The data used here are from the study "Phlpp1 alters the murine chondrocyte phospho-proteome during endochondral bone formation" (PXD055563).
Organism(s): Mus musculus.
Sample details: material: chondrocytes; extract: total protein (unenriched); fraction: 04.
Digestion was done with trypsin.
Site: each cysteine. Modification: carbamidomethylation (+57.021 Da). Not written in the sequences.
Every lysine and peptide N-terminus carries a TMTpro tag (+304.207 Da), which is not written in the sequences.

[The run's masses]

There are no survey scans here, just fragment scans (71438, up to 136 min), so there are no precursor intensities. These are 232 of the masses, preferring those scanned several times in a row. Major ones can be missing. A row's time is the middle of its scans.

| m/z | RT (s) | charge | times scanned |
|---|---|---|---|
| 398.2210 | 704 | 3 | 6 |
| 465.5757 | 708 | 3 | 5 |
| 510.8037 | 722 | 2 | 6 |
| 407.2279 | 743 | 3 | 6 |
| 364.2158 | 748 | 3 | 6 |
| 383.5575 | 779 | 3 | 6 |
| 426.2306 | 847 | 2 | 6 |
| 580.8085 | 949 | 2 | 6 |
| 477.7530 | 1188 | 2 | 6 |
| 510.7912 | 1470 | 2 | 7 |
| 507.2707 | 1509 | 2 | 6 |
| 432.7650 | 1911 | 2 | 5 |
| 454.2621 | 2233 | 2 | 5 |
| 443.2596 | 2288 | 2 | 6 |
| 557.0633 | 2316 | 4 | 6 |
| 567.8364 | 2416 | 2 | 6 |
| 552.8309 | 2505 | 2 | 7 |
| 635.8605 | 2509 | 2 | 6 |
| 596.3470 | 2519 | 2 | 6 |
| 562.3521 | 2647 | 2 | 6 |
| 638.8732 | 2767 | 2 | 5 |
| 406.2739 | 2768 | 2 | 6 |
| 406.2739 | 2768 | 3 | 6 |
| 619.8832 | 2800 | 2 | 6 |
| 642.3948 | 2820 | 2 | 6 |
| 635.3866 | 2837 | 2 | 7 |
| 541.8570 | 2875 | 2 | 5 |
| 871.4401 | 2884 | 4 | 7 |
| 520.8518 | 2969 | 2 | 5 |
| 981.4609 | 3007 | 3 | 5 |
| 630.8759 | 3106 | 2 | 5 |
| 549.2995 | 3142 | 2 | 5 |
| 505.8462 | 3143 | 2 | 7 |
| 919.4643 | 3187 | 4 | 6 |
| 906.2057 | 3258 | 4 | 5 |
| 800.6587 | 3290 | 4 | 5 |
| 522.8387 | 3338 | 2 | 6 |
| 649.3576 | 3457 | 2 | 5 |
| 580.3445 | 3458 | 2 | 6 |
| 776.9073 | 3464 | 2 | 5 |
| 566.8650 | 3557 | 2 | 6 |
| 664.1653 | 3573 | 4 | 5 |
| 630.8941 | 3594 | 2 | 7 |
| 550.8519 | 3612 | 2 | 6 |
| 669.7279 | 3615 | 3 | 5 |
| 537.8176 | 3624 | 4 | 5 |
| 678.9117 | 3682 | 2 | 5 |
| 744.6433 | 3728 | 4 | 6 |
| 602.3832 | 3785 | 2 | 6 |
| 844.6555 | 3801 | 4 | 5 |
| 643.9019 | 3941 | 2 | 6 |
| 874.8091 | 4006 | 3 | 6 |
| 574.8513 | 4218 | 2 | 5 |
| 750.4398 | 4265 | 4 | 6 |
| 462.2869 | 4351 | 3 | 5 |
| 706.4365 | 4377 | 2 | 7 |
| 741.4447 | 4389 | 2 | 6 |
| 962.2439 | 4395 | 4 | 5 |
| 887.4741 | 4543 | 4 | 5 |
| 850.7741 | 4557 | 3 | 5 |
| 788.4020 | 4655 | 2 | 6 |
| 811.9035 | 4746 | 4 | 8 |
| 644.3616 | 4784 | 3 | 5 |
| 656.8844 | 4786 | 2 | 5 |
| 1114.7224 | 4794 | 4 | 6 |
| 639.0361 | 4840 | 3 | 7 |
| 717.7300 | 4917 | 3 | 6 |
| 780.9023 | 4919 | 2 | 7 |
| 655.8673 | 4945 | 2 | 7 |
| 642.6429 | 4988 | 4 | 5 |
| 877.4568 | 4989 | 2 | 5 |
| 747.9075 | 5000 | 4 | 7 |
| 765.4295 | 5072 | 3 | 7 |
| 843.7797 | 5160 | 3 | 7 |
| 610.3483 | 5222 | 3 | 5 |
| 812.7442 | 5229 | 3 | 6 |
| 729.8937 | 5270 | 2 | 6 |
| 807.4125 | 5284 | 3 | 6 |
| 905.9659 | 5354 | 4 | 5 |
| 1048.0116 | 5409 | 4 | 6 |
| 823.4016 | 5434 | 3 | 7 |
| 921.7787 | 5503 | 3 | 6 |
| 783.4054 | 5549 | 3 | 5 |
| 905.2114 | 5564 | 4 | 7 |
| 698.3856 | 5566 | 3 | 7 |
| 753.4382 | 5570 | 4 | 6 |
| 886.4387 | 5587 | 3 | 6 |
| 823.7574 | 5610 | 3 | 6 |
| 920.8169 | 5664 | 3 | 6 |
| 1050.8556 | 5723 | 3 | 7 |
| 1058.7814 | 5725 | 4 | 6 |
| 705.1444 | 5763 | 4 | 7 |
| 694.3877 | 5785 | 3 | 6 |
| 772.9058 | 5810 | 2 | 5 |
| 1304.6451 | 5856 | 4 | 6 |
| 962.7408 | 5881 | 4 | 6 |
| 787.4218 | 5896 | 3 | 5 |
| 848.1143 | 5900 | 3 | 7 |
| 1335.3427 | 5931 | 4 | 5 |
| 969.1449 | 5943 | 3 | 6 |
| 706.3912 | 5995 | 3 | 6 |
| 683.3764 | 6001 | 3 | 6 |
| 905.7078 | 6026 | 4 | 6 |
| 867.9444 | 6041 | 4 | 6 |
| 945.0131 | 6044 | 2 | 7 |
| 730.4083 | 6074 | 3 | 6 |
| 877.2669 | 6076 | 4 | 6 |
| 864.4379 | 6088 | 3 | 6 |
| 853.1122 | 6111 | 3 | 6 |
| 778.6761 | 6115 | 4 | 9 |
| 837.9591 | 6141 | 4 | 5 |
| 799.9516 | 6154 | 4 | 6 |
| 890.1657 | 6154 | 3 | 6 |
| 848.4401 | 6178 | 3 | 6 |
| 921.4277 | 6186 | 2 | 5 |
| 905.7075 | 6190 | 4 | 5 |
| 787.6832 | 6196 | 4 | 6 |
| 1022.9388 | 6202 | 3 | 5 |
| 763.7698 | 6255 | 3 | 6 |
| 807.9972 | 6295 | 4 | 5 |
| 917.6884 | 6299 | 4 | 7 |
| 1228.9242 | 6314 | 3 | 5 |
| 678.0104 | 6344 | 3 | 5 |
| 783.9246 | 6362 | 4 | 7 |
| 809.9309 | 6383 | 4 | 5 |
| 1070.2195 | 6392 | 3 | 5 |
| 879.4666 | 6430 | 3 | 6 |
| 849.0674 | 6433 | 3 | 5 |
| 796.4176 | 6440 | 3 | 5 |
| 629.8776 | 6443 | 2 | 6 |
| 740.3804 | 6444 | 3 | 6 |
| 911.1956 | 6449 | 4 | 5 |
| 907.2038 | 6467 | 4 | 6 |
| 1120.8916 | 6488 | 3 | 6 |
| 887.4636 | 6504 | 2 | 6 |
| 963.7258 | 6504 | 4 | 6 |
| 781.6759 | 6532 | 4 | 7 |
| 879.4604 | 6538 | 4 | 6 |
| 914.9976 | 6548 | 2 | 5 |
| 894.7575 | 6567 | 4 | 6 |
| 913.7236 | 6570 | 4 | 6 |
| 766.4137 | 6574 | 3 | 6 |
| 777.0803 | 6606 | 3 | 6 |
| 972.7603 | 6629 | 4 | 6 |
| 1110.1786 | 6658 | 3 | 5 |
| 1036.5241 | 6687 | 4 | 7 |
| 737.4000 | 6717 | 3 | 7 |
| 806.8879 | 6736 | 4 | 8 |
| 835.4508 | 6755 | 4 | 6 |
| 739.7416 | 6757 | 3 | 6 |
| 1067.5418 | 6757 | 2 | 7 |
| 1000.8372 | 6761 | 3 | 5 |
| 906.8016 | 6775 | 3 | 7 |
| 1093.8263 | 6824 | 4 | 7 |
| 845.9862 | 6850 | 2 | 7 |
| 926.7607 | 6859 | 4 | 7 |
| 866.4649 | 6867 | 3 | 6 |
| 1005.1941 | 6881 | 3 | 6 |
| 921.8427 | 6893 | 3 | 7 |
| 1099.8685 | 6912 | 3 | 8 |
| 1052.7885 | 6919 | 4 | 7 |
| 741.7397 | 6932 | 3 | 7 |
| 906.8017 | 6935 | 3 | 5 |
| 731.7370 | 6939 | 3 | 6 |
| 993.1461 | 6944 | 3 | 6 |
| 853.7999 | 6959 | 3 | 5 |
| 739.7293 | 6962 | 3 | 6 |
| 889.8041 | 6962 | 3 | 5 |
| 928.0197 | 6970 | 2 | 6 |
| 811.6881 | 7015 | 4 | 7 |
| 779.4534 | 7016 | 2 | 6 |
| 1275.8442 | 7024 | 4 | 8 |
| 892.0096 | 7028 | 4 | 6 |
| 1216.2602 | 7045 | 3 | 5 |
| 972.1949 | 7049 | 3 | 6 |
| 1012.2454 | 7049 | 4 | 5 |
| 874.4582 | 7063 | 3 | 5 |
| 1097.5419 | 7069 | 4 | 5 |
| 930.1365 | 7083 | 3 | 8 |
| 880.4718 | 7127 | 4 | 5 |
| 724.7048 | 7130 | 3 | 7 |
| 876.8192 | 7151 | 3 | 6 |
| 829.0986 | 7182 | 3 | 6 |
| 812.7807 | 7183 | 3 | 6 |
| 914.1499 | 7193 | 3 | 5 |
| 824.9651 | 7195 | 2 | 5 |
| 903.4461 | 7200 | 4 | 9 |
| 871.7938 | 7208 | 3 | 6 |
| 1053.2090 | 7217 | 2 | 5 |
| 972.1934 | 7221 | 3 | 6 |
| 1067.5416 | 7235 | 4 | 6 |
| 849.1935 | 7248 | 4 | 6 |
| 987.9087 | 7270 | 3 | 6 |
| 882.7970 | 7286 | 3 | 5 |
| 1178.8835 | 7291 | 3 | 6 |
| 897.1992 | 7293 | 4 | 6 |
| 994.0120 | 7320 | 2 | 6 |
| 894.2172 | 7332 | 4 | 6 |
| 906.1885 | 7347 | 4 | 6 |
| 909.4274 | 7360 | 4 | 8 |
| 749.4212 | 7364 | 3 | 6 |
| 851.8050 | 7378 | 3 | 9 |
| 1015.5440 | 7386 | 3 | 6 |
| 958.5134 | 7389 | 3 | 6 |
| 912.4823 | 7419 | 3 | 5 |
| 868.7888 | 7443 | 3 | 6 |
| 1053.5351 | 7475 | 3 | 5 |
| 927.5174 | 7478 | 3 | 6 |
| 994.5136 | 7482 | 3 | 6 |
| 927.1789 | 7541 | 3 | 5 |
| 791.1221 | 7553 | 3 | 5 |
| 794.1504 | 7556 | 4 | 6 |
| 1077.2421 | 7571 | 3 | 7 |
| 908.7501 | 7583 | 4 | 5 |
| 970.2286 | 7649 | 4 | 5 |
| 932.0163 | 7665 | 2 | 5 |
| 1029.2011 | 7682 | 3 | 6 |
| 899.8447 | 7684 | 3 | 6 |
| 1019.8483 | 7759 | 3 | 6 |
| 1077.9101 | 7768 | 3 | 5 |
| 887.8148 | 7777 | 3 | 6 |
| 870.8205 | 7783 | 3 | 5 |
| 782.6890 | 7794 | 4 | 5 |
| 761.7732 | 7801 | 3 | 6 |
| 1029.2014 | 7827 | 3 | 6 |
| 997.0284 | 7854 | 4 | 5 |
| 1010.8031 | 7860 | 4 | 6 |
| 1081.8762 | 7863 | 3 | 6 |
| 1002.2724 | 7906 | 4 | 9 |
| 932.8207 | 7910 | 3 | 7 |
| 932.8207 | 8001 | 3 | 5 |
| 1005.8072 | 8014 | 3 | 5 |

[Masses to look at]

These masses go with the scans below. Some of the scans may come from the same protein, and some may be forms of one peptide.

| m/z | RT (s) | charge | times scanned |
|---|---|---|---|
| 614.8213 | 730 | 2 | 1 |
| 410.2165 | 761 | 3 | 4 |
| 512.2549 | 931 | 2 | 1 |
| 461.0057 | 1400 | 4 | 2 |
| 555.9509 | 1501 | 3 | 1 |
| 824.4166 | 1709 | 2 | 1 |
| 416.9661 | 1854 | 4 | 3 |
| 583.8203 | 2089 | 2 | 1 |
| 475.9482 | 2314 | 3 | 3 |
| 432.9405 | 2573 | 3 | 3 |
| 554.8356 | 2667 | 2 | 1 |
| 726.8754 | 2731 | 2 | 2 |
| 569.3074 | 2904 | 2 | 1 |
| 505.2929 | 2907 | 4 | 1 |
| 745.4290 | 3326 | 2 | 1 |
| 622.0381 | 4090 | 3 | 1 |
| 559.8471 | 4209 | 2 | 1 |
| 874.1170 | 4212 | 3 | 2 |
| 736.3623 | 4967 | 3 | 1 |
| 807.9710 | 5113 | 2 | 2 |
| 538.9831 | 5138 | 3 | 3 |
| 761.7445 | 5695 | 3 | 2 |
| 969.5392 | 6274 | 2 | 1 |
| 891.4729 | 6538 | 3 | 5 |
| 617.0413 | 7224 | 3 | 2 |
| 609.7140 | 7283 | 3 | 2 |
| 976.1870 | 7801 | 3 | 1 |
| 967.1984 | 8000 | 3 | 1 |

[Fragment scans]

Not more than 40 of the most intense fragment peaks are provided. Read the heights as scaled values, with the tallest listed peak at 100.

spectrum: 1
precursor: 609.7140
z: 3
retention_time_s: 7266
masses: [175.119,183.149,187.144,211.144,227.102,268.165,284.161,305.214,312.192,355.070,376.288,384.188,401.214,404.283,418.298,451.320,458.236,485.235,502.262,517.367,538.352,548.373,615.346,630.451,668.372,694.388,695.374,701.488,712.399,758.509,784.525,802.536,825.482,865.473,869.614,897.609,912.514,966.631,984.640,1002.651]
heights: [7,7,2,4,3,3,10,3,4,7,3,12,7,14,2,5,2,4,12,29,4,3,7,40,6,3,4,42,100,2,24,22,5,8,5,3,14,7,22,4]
Assignments: 175.119 (y1), 183.149 (internal IP-CO), 211.144 (internal IP), 227.102 (internal PE), 305.214 (cleaved tag), 312.192 (internal PIT), 376.288 (a1), 384.188 (y3-NH3), 401.214 (y3), 404.283 (b1), 485.235 (y4-NH3), 502.262 (y4), 517.367 (b2), 615.346 (y5), 630.451 (b3), 694.388 (y6-H2O), 695.374 (y6-NH3), 701.488 (b4), 712.399 (y6), 784.525 (b5-H2O), 802.536 (b5), 825.482 (y7), 897.609 (b6-H2O), 912.514 (y8), 984.640 (b7-H2O), 1002.651 (b7)
Proposed sequence: VLLATLSIPITPER (confidence 0.99)
Source protein: Eukaryotic translation initiation factor 3 subunit A (Eif3a, P23116)

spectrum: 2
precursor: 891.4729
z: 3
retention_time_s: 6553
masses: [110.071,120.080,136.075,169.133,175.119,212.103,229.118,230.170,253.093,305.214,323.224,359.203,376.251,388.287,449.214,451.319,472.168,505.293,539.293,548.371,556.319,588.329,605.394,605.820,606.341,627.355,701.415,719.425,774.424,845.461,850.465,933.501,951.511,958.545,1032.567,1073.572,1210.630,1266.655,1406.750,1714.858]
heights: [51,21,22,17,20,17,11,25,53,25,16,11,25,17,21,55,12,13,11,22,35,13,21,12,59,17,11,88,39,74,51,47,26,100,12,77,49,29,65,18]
Assignments: 110.071 (imm H), 120.080 (imm F), 175.119 (y1), 212.103 (internal PN), 229.118 (internal DI), 253.093 (internal HD), 305.214 (cleaved tag), 376.251 (b1), 449.214 (internal DPVH), 505.293 (b2), 539.293 (y5-NH3), 556.319 (y5), 588.329 (b3-H2O), 605.820 (y11 2+), 606.341 (b3), 627.355 (y6), 701.415 (b4-H2O), 719.425 (b4), 774.424 (y7), 845.461 (y8), 850.465 (b5), 933.501 (b6-H2O), 951.511 (b6), 958.545 (y9), 1032.567 (b7-H2O), 1073.572 (y10), 1210.630 (y11), 1266.655 (b9), 1406.750 (y13), 1714.858 (b13)
Proposed sequence: AETLMTVTDPVHDIAFAPNLGR (confidence 0.99)
Source protein: Nucleoporin SEH1 (Seh1l, Q8R2U0)

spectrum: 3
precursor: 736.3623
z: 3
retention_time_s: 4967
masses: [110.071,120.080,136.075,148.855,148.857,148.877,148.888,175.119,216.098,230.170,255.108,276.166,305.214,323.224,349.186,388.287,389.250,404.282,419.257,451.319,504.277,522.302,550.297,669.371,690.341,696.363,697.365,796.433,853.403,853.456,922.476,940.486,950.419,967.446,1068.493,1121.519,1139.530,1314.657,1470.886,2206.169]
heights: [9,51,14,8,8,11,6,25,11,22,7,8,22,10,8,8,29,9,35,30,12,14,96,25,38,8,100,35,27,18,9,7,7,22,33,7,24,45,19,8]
Assignments: 120.080 (imm F), 136.075 (imm Y), 175.119 (y1), 216.098 (internal SQ), 276.166 (y2), 305.214 (cleaved tag), 389.250 (y3), 419.257 (b1), 504.277 (y4), 522.302 (a2), 550.297 (b2), 669.371 (a3), 690.341 (y6), 697.365 (b3), 796.433 (b4), 853.403 (y7), 853.456 (b5), 922.476 (b6-H2O), 940.486 (b6), 950.419 (y8-NH3), 967.446 (y8), 1068.493 (y9), 1121.519 (y10-H2O), 1139.530 (y10)
Proposed sequence: NMFVGSQATNYGEDLTR (confidence 0.99)
Source protein: Reticulocalbin-3 (Rcn3, Q8BH97)

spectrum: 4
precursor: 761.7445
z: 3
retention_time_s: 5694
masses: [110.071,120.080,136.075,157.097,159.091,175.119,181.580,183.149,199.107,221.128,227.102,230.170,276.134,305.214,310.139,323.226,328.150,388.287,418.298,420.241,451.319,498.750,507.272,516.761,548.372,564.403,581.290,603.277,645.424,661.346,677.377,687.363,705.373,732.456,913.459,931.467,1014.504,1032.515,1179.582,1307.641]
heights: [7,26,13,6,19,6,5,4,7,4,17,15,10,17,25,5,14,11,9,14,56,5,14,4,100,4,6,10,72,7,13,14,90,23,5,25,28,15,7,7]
Assignments: 120.080 (imm F), 199.107 (internal PT), 227.102 (internal PE), 276.134 (internal FQ), 305.214 (cleaved tag), 310.139 (internal TPE-H2O), 328.150 (internal TPE), 420.241 (b1), 451.319 (y1), 507.272 (b2), 548.372 (y2), 603.277 (internal PETFQ), 645.424 (y3), 677.377 (a4), 687.363 (b4-H2O), 705.373 (b4), 732.456 (y4), 913.459 (b6-H2O), 931.467 (b6), 1014.504 (b7-H2O), 1032.515 (b7), 1179.582 (b8), 1307.641 (b9)
Proposed sequence: DSPTPETFQMLSPPK (confidence 0.99)
Source protein: procollagen-lysine 5-dioxygenase (Plod2, E9Q718)

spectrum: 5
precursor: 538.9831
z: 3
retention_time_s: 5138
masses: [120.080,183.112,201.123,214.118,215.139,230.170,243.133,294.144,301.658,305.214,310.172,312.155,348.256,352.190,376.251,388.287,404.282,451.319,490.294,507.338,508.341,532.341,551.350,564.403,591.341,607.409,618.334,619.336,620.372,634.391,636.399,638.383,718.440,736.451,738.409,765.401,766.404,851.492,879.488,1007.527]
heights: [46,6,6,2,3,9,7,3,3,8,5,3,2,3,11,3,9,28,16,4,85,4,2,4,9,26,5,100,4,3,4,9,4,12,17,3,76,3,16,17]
Assignments: 120.080 (imm F), 215.139 (internal LE-CO), 243.133 (internal LE), 305.214 (cleaved tag), 348.256 (a1), 376.251 (b1), 451.319 (y1), 490.294 (b2), 508.341 (y2), 591.341 (a3), 607.409 (y3), 619.336 (b3), 718.440 (y4-H2O), 736.451 (y4), 738.409 (a4), 766.404 (b4), 851.492 (a5), 879.488 (b5)
Proposed sequence: ANEFLEVGK (confidence 0.99)
Source protein: Eukaryotic translation initiation factor 3 subunit A (Eif3a, P23116)

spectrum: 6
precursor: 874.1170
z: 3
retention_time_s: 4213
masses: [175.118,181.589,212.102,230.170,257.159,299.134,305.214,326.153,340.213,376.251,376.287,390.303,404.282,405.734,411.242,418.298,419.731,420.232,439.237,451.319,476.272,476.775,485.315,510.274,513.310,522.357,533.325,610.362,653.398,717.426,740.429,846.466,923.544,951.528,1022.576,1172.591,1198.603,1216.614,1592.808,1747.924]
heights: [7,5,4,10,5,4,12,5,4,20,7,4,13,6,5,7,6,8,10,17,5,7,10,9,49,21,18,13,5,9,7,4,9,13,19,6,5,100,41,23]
Assignments: 257.159 (b2 2+), 299.134 (internal SPN), 305.214 (cleaved tag), 326.153 (internal PPM), 376.251 (b1), 419.731 (b5 2+), 439.237 (internal PPMI), 451.319 (y1), 476.272 (b6 2+), 485.315 (a2), 510.274 (internal PPMIA), 513.310 (b2), 522.357 (y2), 610.362 (b3), 653.398 (y3), 740.429 (y4), 1022.576 (b7)
Proposed sequence: AHPPMIAVGSDDSSPNSMAK (confidence 0.99)
Source protein: Nucleoporin SEH1 (Seh1l, Q8R2U0)

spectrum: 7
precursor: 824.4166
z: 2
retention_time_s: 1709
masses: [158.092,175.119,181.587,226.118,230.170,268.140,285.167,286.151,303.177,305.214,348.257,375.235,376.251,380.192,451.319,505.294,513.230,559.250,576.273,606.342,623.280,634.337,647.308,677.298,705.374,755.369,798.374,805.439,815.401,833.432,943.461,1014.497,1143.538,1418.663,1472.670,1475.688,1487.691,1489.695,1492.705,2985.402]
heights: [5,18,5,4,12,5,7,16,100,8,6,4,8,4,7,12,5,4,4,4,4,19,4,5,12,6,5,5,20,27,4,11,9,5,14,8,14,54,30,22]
Assignments: 158.092 (y1-NH3), 175.119 (y1), 226.118 (internal QP), 285.167 (y2-H2O), 286.151 (y2-NH3), 303.177 (y2), 305.214 (cleaved tag), 348.257 (a1), 376.251 (b1), 505.294 (b2), 513.230 (internal PAAGTD), 559.250 (y5-NH3), 576.273 (y5), 606.342 (a3), 634.337 (b3), 647.308 (y6), 705.374 (b4), 798.374 (y8-NH3), 805.439 (a5), 815.401 (y8), 833.432 (b5), 943.461 (y9), 1014.497 (y10), 1143.538 (y11)
Proposed sequence: AEEAQPAAGTDQR (confidence 0.99)
Source protein: RRM domain-containing protein (Hnrnpll, Q3UXJ3)

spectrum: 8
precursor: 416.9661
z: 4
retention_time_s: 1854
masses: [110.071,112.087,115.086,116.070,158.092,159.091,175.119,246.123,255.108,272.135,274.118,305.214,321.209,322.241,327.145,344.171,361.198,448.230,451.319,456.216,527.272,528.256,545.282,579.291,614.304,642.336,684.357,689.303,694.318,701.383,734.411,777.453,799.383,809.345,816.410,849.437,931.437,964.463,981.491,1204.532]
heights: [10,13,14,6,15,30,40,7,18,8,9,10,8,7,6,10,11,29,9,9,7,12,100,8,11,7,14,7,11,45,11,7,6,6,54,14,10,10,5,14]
Assignments: 112.087 (imm R-NH3), 158.092 (y1-NH3), 159.091 (imm W), 175.119 (y1), 246.123 (internal SW-CO), 272.135 (internal DR), 274.118 (internal SW), 305.214 (cleaved tag), 344.171 (y2-NH3), 361.198 (y2), 448.230 (y3), 456.216 (internal DRPS), 527.272 (y4-H2O), 528.256 (y4-NH3), 545.282 (y4), 684.357 (y5-NH3), 701.383 (y5), 734.411 (b4), 799.383 (y6-NH3), 816.410 (y6), 849.437 (b5), 931.437 (y7), 964.463 (b6), 1204.532 (y10)
Proposed sequence: RGTDDDRPSWR (confidence 0.99)
Source protein: Eukaryotic translation initiation factor 3 subunit A (Eif3a, P23116)

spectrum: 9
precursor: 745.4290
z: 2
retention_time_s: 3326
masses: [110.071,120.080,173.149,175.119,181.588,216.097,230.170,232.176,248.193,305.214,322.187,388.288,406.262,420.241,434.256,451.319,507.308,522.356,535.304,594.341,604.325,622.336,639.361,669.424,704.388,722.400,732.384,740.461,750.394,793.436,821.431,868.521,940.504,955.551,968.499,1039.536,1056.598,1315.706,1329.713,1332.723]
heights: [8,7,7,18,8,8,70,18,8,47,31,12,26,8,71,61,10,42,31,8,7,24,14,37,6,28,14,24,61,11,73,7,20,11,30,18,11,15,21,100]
Assignments: 120.080 (imm F), 216.097 (internal SQ), 305.214 (cleaved tag), 406.262 (a1), 434.256 (b1), 451.319 (y1), 507.308 (a2), 522.356 (y2), 535.304 (b2), 594.341 (a3), 604.325 (b3-H2O), 622.336 (b3), 669.424 (y3), 722.400 (a4), 732.384 (b4-H2O), 740.461 (y4), 750.394 (b4), 793.436 (a5), 821.431 (b5), 868.521 (y5), 940.504 (a6), 955.551 (y6), 968.499 (b6), 1039.536 (b7), 1056.598 (y7)
Proposed sequence: ETSQAFAK (confidence 0.99)
Source protein: Acyl-CoA:lysophosphatidylglycerol acyltransferase 1 (Lpgat1, Q91YX5)

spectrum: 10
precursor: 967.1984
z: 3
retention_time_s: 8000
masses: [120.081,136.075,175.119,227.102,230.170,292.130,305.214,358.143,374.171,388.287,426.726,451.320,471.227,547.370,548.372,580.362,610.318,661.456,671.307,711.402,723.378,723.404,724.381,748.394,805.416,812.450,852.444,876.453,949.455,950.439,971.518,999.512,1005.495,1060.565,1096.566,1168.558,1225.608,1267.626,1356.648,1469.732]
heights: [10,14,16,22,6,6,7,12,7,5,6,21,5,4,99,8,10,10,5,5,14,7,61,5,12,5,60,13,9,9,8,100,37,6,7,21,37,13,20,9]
Assignments: 120.081 (imm F), 227.102 (internal PE), 305.214 (cleaved tag), 358.143 (internal PEM), 374.171 (internal EFP), 451.320 (y1), 471.227 (internal PEML), 548.372 (y2), 610.318 (b3), 661.456 (y3), 671.307 (internal PEMLAE), 723.404 (b4), 852.444 (b5), 971.518 (a6), 999.512 (b6), 1096.566 (b7), 1225.608 (b8), 1356.648 (b9), 1469.732 (b10)
Proposed sequence: SMSIEFPEMLAEIITNQIPK (confidence 0.99)
Source protein: Glucocorticoid receptor (Nr3c1, P06537)

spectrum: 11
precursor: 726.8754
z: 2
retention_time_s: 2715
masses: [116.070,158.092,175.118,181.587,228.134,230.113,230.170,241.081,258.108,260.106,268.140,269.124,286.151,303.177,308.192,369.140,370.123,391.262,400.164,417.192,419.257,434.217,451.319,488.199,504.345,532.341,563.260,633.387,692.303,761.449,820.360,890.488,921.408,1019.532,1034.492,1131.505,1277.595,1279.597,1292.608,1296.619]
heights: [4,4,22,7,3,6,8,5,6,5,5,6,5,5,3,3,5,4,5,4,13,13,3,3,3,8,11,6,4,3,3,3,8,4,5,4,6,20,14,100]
Assignments: 158.092 (y1-NH3), 175.118 (y1), 286.151 (y2-NH3), 303.177 (y2), 391.262 (a1), 417.192 (y3-NH3), 419.257 (b1), 434.217 (y3), 488.199 (internal TQEE), 504.345 (a2), 532.341 (b2), 563.260 (y4), 633.387 (b3), 692.303 (y5), 761.449 (b4), 820.360 (y6), 890.488 (b5), 921.408 (y7), 1019.532 (b6), 1034.492 (y8)
Proposed sequence: NLTQEEMQR (confidence 0.99)
Source protein: Eukaryotic translation initiation factor 3 subunit A (Eif3a, P23116)

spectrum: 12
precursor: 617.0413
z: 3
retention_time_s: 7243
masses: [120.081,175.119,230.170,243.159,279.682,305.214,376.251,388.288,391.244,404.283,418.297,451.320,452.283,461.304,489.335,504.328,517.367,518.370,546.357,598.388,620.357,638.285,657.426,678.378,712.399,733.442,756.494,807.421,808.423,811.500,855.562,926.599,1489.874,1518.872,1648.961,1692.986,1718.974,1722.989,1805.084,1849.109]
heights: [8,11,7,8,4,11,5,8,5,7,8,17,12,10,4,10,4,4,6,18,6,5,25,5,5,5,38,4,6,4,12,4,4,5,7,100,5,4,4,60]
Assignments: nothing assigned
Proposed sequence: none found

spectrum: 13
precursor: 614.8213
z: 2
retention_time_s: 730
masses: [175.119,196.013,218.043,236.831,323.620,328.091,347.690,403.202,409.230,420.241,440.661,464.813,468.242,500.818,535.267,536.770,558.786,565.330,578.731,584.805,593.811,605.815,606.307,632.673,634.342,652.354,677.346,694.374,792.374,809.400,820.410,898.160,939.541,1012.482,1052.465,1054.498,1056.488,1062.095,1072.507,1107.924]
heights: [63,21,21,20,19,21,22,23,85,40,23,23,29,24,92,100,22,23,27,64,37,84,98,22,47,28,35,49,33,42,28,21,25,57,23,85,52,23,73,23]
Assignments: 175.119 (y1), 347.690 (y5 2+), 409.230 (y3), 420.241 (b1), 535.267 (b2), 565.330 (y4), 605.815 (prec-H2O 2+), 606.307 (prec-NH3 2+), 677.346 (y5-NH3), 694.374 (y5), 792.374 (y6-NH3), 809.400 (y6), 820.410 (b4)
Proposed sequence: DDERPHR (confidence 0.98)
Source protein: Eukaryotic translation initiation factor 3 subunit A (Eif3a, P23116)

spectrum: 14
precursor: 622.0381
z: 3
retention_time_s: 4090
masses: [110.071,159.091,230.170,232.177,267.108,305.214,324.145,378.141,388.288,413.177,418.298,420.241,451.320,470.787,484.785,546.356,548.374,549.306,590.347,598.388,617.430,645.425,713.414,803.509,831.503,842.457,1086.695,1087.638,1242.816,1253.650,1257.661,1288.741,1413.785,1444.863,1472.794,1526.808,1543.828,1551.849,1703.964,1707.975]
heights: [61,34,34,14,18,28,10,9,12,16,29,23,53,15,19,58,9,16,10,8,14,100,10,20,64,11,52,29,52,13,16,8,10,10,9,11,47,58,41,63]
Assignments: 305.214 (cleaved tag), 420.241 (b1), 451.320 (y1), 590.347 (b3), 713.414 (y3), 842.457 (y4), 1413.785 (b7), 1444.863 (y7)
Proposed sequence: DVAKEFDK (confidence 0.90)
Source protein: Reticulocalbin-3 (Rcn3, Q8BH97)

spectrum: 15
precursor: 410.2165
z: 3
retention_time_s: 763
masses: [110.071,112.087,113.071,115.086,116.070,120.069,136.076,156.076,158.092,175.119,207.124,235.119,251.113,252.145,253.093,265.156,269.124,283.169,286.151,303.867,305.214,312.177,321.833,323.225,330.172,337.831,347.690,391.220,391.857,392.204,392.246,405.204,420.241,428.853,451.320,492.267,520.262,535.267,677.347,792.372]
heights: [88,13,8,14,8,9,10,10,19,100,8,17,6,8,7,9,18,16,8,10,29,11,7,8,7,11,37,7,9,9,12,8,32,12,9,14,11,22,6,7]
Same neutral mass as scan 13, in a different charge state. Shared peaks include that scan's b1, b2, y1 and y5 2+.
Assignments: 110.071 (imm H), 112.087 (imm R-NH3), 158.092 (y1-NH3), 175.119 (y1), 207.124 (internal PH-CO), 235.119 (internal PH), 283.169 (y4 2+), 286.151 (internal ER), 305.214 (cleaved tag), 312.177 (y2), 347.690 (y5 2+), 391.220 (y3-H2O), 392.204 (y3-NH3), 392.246 (a1), 405.204 (y6 2+), 420.241 (b1), 520.262 (internal ERPH), 535.267 (b2), 677.347 (y5-NH3), 792.372 (y6-NH3)
Proposed sequence: DDERPHR (confidence 0.98)
Source protein: Eukaryotic translation initiation factor 3 subunit A (Eif3a, P23116)

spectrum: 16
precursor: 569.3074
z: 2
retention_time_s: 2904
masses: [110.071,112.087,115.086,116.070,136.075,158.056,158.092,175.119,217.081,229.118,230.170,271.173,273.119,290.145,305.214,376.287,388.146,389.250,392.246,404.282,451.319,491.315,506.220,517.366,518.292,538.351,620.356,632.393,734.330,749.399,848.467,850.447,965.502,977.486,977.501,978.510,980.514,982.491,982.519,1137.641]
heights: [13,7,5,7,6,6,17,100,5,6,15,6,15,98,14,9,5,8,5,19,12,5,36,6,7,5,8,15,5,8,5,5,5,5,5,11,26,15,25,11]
Assignments: 112.087 (imm R-NH3), 158.092 (y1-NH3), 175.119 (y1), 273.119 (y2-NH3), 290.145 (y2), 305.214 (cleaved tag), 376.287 (a1), 388.146 (y3-NH3), 404.282 (b1), 491.315 (b2), 734.330 (y6), 848.467 (b5)
Proposed sequence: VSLEDDR (confidence 0.50)
Source protein: RIKEN cDNA 1700029H14 gene (1700029H14Rik, E9PY36), if the peptide is right
Apparently also in the isolation window: SVEETLR (2+), giving 389.250 (y3), 518.292 (y4), 620.356 (b3), 749.399 (b4), 850.447 (b5)

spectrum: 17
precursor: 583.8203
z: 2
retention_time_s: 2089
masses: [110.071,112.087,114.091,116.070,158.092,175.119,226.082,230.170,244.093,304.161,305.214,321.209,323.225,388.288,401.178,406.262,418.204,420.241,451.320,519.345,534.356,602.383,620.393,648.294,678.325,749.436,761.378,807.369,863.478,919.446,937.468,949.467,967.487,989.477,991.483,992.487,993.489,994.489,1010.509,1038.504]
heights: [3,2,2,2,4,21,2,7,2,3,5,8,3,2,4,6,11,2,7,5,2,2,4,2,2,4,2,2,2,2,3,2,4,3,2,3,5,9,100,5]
Assignments: 112.087 (imm R-NH3), 158.092 (y1-NH3), 175.119 (y1), 304.161 (y2), 305.214 (cleaved tag), 401.178 (y3-NH3), 406.262 (b1), 418.204 (y3), 519.345 (b2), 602.383 (b3-H2O), 620.393 (b3), 648.294 (y5), 749.436 (b4), 761.378 (y6), 863.478 (b5)
Proposed sequence: TLTENER (confidence 0.99)
Source protein: Ribonuclease H2 subunit A (Rnaseh2a, Q9CWY8)

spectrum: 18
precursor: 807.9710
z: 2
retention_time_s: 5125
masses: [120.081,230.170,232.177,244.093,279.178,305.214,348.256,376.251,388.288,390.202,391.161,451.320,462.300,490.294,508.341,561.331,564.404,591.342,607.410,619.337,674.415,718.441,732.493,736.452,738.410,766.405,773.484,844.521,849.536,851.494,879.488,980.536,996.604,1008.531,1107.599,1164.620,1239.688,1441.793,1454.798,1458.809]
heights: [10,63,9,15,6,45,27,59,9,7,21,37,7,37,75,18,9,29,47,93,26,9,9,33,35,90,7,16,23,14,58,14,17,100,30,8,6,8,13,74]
Same neutral mass as scan 5, in a different charge state and at about the same time. The peaks in common include scan 5's b2, b3, b4, b5, y1, y2, y3 and y4.
Assignments: 120.081 (imm F), 244.093 (internal NE), 305.214 (cleaved tag), 348.256 (a1), 376.251 (b1), 390.202 (internal EFL), 391.161 (internal NEF), 451.320 (y1), 462.300 (a2), 490.294 (b2), 508.341 (y2), 591.342 (a3), 607.410 (y3), 619.337 (b3), 718.441 (y4-H2O), 736.452 (y4), 738.410 (a4), 766.405 (b4), 849.536 (y5), 851.494 (a5), 879.488 (b5), 980.536 (a6), 996.604 (y6), 1008.531 (b6), 1107.599 (b7), 1164.620 (b8), 1239.688 (y8)
Proposed sequence: ANEFLEVGK (confidence 0.99)
Source protein: Eukaryotic translation initiation factor 3 subunit A (Eif3a, P23116)

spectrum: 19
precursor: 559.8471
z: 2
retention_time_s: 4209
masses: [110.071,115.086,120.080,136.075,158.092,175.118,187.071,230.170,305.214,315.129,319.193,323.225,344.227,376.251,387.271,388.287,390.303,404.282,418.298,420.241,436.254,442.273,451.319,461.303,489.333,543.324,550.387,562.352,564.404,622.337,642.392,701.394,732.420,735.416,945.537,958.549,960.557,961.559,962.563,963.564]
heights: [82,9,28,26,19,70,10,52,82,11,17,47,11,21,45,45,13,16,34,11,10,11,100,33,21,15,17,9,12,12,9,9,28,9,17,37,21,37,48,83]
Assignments: 158.092 (y1-NH3), 175.118 (y1), 305.214 (cleaved tag), 315.129 (internal AQD), 387.271 (y3), 390.303 (a1), 418.298 (b1), 489.333 (b2), 701.394 (y6), 732.420 (b4)
Proposed sequence: IAQDVLR (confidence 0.90)
Source protein: DNA damage-inducible transcript 4-like protein (Ddit4l, Q8VHZ5)

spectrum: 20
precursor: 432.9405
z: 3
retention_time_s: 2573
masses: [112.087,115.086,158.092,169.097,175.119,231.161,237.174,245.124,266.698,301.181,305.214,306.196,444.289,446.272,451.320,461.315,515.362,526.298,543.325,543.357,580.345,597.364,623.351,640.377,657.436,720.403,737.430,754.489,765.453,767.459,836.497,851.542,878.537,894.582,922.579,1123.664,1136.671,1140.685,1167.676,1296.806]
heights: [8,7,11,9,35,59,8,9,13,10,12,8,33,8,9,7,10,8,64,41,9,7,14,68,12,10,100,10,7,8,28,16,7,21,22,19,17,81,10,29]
Assignments: 112.087 (imm R-NH3), 158.092 (y1-NH3), 169.097 (internal PA), 175.119 (y1), 231.161 (b1 2+), 245.124 (y2-NH3), 305.214 (cleaved tag), 446.272 (y4), 461.315 (b1), 526.298 (y5-NH3), 543.325 (y5), 543.357 (b2-NH3), 623.351 (y6-NH3), 640.377 (y6), 657.436 (b3), 720.403 (y7-NH3), 737.430 (y7), 754.489 (b4), 836.497 (y8), 851.542 (b5), 894.582 (a6), 922.579 (b6), 1296.806 (prec)
Proposed sequence: RVPPPALSR (confidence 0.99)
Source protein: Eukaryotic translation initiation factor 3 subunit A (Eif3a, P23116)

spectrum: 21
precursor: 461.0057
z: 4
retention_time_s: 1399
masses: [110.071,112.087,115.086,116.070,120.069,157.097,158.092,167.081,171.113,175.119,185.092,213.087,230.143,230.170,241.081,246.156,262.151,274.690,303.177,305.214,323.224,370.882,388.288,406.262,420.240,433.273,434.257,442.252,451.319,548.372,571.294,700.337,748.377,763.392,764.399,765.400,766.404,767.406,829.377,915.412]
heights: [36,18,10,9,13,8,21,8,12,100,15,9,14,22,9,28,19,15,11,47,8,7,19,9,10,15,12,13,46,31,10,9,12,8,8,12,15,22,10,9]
Assignments: 112.087 (imm R-NH3), 158.092 (y1-NH3), 175.119 (y1), 230.143 (y3 2+), 305.214 (cleaved tag), 406.262 (a1), 434.257 (b1), 442.252 (y3-NH3), 571.294 (y4-NH3), 700.337 (y5-NH3), 829.377 (y6-NH3)
Proposed sequence: EKEEEEQRR (confidence 0.90)
Source protein: Eukaryotic translation initiation factor 3 subunit A (Eif3a, P23116)

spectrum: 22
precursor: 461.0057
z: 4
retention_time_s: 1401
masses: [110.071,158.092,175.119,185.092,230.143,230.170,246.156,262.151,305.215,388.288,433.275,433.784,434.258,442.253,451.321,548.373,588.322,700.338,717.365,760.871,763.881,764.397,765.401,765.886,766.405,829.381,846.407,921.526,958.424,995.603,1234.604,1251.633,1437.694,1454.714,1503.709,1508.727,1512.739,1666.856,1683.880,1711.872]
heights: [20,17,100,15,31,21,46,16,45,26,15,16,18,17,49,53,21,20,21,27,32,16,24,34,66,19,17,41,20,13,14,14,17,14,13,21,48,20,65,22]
Same precursor as scan 21 and at about the same time. Shared peaks include that scan's b1, y1 and y3 2+.
Assignments: 158.092 (y1-NH3), 175.119 (y1), 230.143 (y3 2+), 305.215 (cleaved tag), 433.784 (b2 2+), 434.258 (b1), 442.253 (y3-NH3), 588.322 (y4), 700.338 (y5-NH3), 717.365 (y5), 829.381 (y6-NH3), 846.407 (y6), 958.424 (y7-NH3), 995.603 (b3)
Proposed sequence: EKEEEEQRR (confidence 0.99)
Source protein: Eukaryotic translation initiation factor 3 subunit A (Eif3a, P23116)

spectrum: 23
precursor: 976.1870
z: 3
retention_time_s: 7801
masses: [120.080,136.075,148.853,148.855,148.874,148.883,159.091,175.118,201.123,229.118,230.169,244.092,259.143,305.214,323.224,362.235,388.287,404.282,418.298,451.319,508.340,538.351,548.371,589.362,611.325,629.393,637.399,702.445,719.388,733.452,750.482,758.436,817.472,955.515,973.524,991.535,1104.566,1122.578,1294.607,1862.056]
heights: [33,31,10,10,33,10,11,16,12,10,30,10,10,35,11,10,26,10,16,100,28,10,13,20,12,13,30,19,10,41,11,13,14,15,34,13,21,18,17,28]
Assignments: 120.080 (imm F), 136.075 (imm Y), 159.091 (imm W), 201.123 (internal LS), 229.118 (internal ID), 305.214 (cleaved tag), 362.235 (b1), 451.319 (y1), 589.362 (b3), 637.399 (y2), 702.445 (b4), 733.452 (y3-NH3), 750.482 (y3), 817.472 (b5), 973.524 (b7-H2O), 991.535 (b7), 1104.566 (b8-H2O), 1122.578 (b8)
Proposed sequence: GQVIDSSMVEGTAYLSSFLWK (confidence 0.90)
Source protein: Alpha-methylacyl-CoA racemase (Amacr, O09174)

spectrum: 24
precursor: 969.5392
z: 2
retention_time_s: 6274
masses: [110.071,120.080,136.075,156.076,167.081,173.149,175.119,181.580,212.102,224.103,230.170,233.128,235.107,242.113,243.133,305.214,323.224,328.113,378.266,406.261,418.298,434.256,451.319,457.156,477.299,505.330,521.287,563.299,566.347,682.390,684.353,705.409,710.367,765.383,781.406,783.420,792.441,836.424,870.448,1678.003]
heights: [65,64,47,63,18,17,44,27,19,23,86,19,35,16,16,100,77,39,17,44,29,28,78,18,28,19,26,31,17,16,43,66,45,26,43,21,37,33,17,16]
Assignments: 120.080 (imm F), 136.075 (imm Y), 305.214 (cleaved tag), 451.319 (y1), 566.347 (y2), 684.353 (b3), 783.420 (b4), 870.448 (b5)
Proposed sequence: YSEVSFLELDK (confidence 0.99)
Source protein: Nuclear receptor-binding protein 2 (Nrbp2, Q91V36)

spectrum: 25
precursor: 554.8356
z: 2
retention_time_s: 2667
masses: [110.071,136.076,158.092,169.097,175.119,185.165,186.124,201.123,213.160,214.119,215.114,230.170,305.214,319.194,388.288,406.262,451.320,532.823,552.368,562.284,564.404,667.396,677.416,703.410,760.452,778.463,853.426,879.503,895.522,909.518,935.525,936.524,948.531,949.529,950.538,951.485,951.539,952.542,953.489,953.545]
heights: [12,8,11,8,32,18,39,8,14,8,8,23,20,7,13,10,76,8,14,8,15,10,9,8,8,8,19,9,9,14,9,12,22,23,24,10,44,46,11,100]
Assignments: 158.092 (y1-NH3), 175.119 (y1), 215.114 (y2-NH3), 305.214 (cleaved tag), 406.262 (b1), 677.416 (b4), 703.410 (y7), 760.452 (b5-H2O), 778.463 (b5)
Proposed sequence: TIGTTVGR (confidence 0.90)
Source protein: Fos-related antigen 2 (Fosl2, P47930)

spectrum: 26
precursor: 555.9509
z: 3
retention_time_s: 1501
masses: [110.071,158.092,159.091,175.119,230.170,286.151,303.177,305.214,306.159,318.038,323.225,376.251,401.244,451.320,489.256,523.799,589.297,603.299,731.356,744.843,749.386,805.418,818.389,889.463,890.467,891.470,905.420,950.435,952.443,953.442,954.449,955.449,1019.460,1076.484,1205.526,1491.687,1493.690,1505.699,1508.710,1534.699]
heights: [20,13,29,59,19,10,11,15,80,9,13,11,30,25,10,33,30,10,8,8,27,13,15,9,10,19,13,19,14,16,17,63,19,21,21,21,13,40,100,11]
Assignments: 158.092 (y1-NH3), 159.091 (imm W), 175.119 (y1), 286.151 (y2-NH3), 303.177 (y2), 305.214 (cleaved tag), 489.256 (y3), 589.297 (b8 2+), 603.299 (y4), 731.356 (y5), 818.389 (y6), 905.420 (y7), 1019.460 (y8), 1076.484 (y9), 1205.526 (y10)
Proposed sequence: REGNSSQNWQR (confidence 0.99)
Source protein: Glucocorticoid receptor (Nr3c1, P06537)

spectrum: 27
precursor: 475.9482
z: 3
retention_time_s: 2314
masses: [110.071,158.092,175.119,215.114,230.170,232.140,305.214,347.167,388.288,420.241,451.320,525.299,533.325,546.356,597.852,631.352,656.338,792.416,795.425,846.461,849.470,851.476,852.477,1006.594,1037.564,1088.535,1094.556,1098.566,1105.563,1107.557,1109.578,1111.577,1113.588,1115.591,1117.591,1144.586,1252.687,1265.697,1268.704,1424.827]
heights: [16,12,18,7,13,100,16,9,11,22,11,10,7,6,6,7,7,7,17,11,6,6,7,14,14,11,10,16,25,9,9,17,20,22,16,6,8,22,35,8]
Assignments: 158.092 (y1-NH3), 175.119 (y1), 215.114 (y2-NH3), 232.140 (y2), 305.214 (cleaved tag), 347.167 (y3), 420.241 (b1), 533.325 (b2), 597.852 (b5 2+), 1006.594 (y6)
Proposed sequence: DLNKDGR (confidence 0.99)
Source protein: Reticulocalbin-3 (Rcn3, Q8BH97)

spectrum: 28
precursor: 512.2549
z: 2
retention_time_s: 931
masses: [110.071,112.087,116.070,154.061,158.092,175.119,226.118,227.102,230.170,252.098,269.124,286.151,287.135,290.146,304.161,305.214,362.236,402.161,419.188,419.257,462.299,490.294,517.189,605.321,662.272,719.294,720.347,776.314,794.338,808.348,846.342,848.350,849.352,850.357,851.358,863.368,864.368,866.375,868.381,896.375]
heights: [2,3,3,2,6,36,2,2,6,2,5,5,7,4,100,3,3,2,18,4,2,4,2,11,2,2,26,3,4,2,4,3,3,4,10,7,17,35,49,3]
Assignments: 112.087 (imm R-NH3), 158.092 (y1-NH3), 175.119 (y1), 286.151 (y2-H2O), 287.135 (y2-NH3), 304.161 (y2), 305.214 (cleaved tag), 362.236 (b1), 402.161 (y3-NH3), 419.188 (y3), 419.257 (b2), 462.299 (a3), 490.294 (b3), 517.189 (y4-NH3), 605.321 (b4), 662.272 (y6), 720.347 (b5)
Proposed sequence: GGADDER (confidence 0.99)
Source protein: Eukaryotic translation initiation factor 3 subunit A (Eif3a, P23116)

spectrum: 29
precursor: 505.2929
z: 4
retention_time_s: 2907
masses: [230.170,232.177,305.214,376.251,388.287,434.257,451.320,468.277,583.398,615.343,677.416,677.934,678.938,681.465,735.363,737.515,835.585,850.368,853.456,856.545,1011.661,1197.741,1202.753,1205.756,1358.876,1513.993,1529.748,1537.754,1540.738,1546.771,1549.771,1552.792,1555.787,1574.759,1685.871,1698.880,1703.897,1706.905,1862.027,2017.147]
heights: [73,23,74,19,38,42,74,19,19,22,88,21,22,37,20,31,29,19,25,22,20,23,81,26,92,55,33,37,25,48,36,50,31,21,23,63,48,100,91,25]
Assignments: 305.214 (cleaved tag), 434.257 (b1), 451.320 (y1), 735.363 (b3)
Proposed sequence: EWDRDKEK (confidence 0.90)
Source protein: Eukaryotic translation initiation factor 3 subunit A (Eif3a, P23116)

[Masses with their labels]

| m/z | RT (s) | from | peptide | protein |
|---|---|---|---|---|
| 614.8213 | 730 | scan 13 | DDERPHR | Eif3a |
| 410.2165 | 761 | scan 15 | DDERPHR | Eif3a |
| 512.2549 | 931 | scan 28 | GGADDER | Eif3a |
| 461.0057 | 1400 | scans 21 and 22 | EKEEEEQRR | Eif3a |
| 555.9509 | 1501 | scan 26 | REGNSSQNWQR | Nr3c1 |
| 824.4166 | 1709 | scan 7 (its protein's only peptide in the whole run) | AEEAQPAAGTDQR | Hnrnpll (rests on one peptide) |
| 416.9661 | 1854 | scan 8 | RGTDDDRPSWR | Eif3a |
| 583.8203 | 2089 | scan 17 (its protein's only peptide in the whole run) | TLTENER | Rnaseh2a (rests on one peptide) |
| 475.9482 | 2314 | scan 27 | DLNKDGR | Rcn3 |
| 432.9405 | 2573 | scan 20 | RVPPPALSR | Eif3a |
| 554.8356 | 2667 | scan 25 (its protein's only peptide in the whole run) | TIGTTVGR | Fosl2 (rests on one peptide) |
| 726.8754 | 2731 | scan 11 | NLTQEEMQR | Eif3a |
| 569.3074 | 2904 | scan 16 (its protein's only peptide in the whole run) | VSLEDDR (uncertain) | RIKEN cDNA 1700029H14 gene (E9PY36), if the peptide is right (rests on one peptide) |
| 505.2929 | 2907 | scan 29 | EWDRDKEK | Eif3a |
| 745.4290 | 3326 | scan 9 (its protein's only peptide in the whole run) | ETSQAFAK | Lpgat1 (rests on one peptide) |
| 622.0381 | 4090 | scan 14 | DVAKEFDK | Rcn3 |
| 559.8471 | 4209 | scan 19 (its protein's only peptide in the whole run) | IAQDVLR | Ddit4l (rests on one peptide) |
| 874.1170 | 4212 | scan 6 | AHPPMIAVGSDDSSPNSMAK | Seh1l |
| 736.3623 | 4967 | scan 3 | NMFVGSQATNYGEDLTR | Rcn3 |
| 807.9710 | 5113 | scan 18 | ANEFLEVGK | Eif3a |
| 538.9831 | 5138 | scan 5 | ANEFLEVGK | Eif3a |
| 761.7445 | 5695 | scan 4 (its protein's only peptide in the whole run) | DSPTPETFQMLSPPK | Plod2 (rests on one peptide) |
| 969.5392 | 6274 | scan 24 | YSEVSFLELDK | Nrbp2 |
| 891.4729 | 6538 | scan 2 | AETLMTVTDPVHDIAFAPNLGR | Seh1l |
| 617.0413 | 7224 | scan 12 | unknown | - |
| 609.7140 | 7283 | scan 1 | VLLATLSIPITPER | Eif3a |
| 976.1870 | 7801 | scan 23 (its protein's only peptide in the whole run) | GQVIDSSMVEGTAYLSSFLWK | Amacr (rests on one peptide) |
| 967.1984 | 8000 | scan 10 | SMSIEFPEMLAEIITNQIPK | Nr3c1 |

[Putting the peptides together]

- Scans 1, 5, 8, 11, 13, 15, 18, 20, 21, 22, 28 and 29: 9 peptides of Eukaryotic translation initiation factor 3 subunit A (Eif3a, P23116). These scans cover residues 15-23, 309-317, 322-335, 809-817, 924-930, 980-990, 1051-1057, 1163-1170 and 1293-1301 of its 1344 residues.
- Scans 2 and 6: 2 peptides of Nucleoporin SEH1 (Seh1l, Q8R2U0). These scans cover residues 177-196 and 212-233 of its 360 residues.
- Scans 3, 14 and 27: 3 peptides of Reticulocalbin-3 (Rcn3, Q8BH97). These scans cover residues 63-70, 254-260 and 307-323 of its 328 residues.
- Scans 10 and 26: 2 peptides of Glucocorticoid receptor (Nr3c1, P06537). These scans cover residues 719-729 and 759-778 of its 792 residues.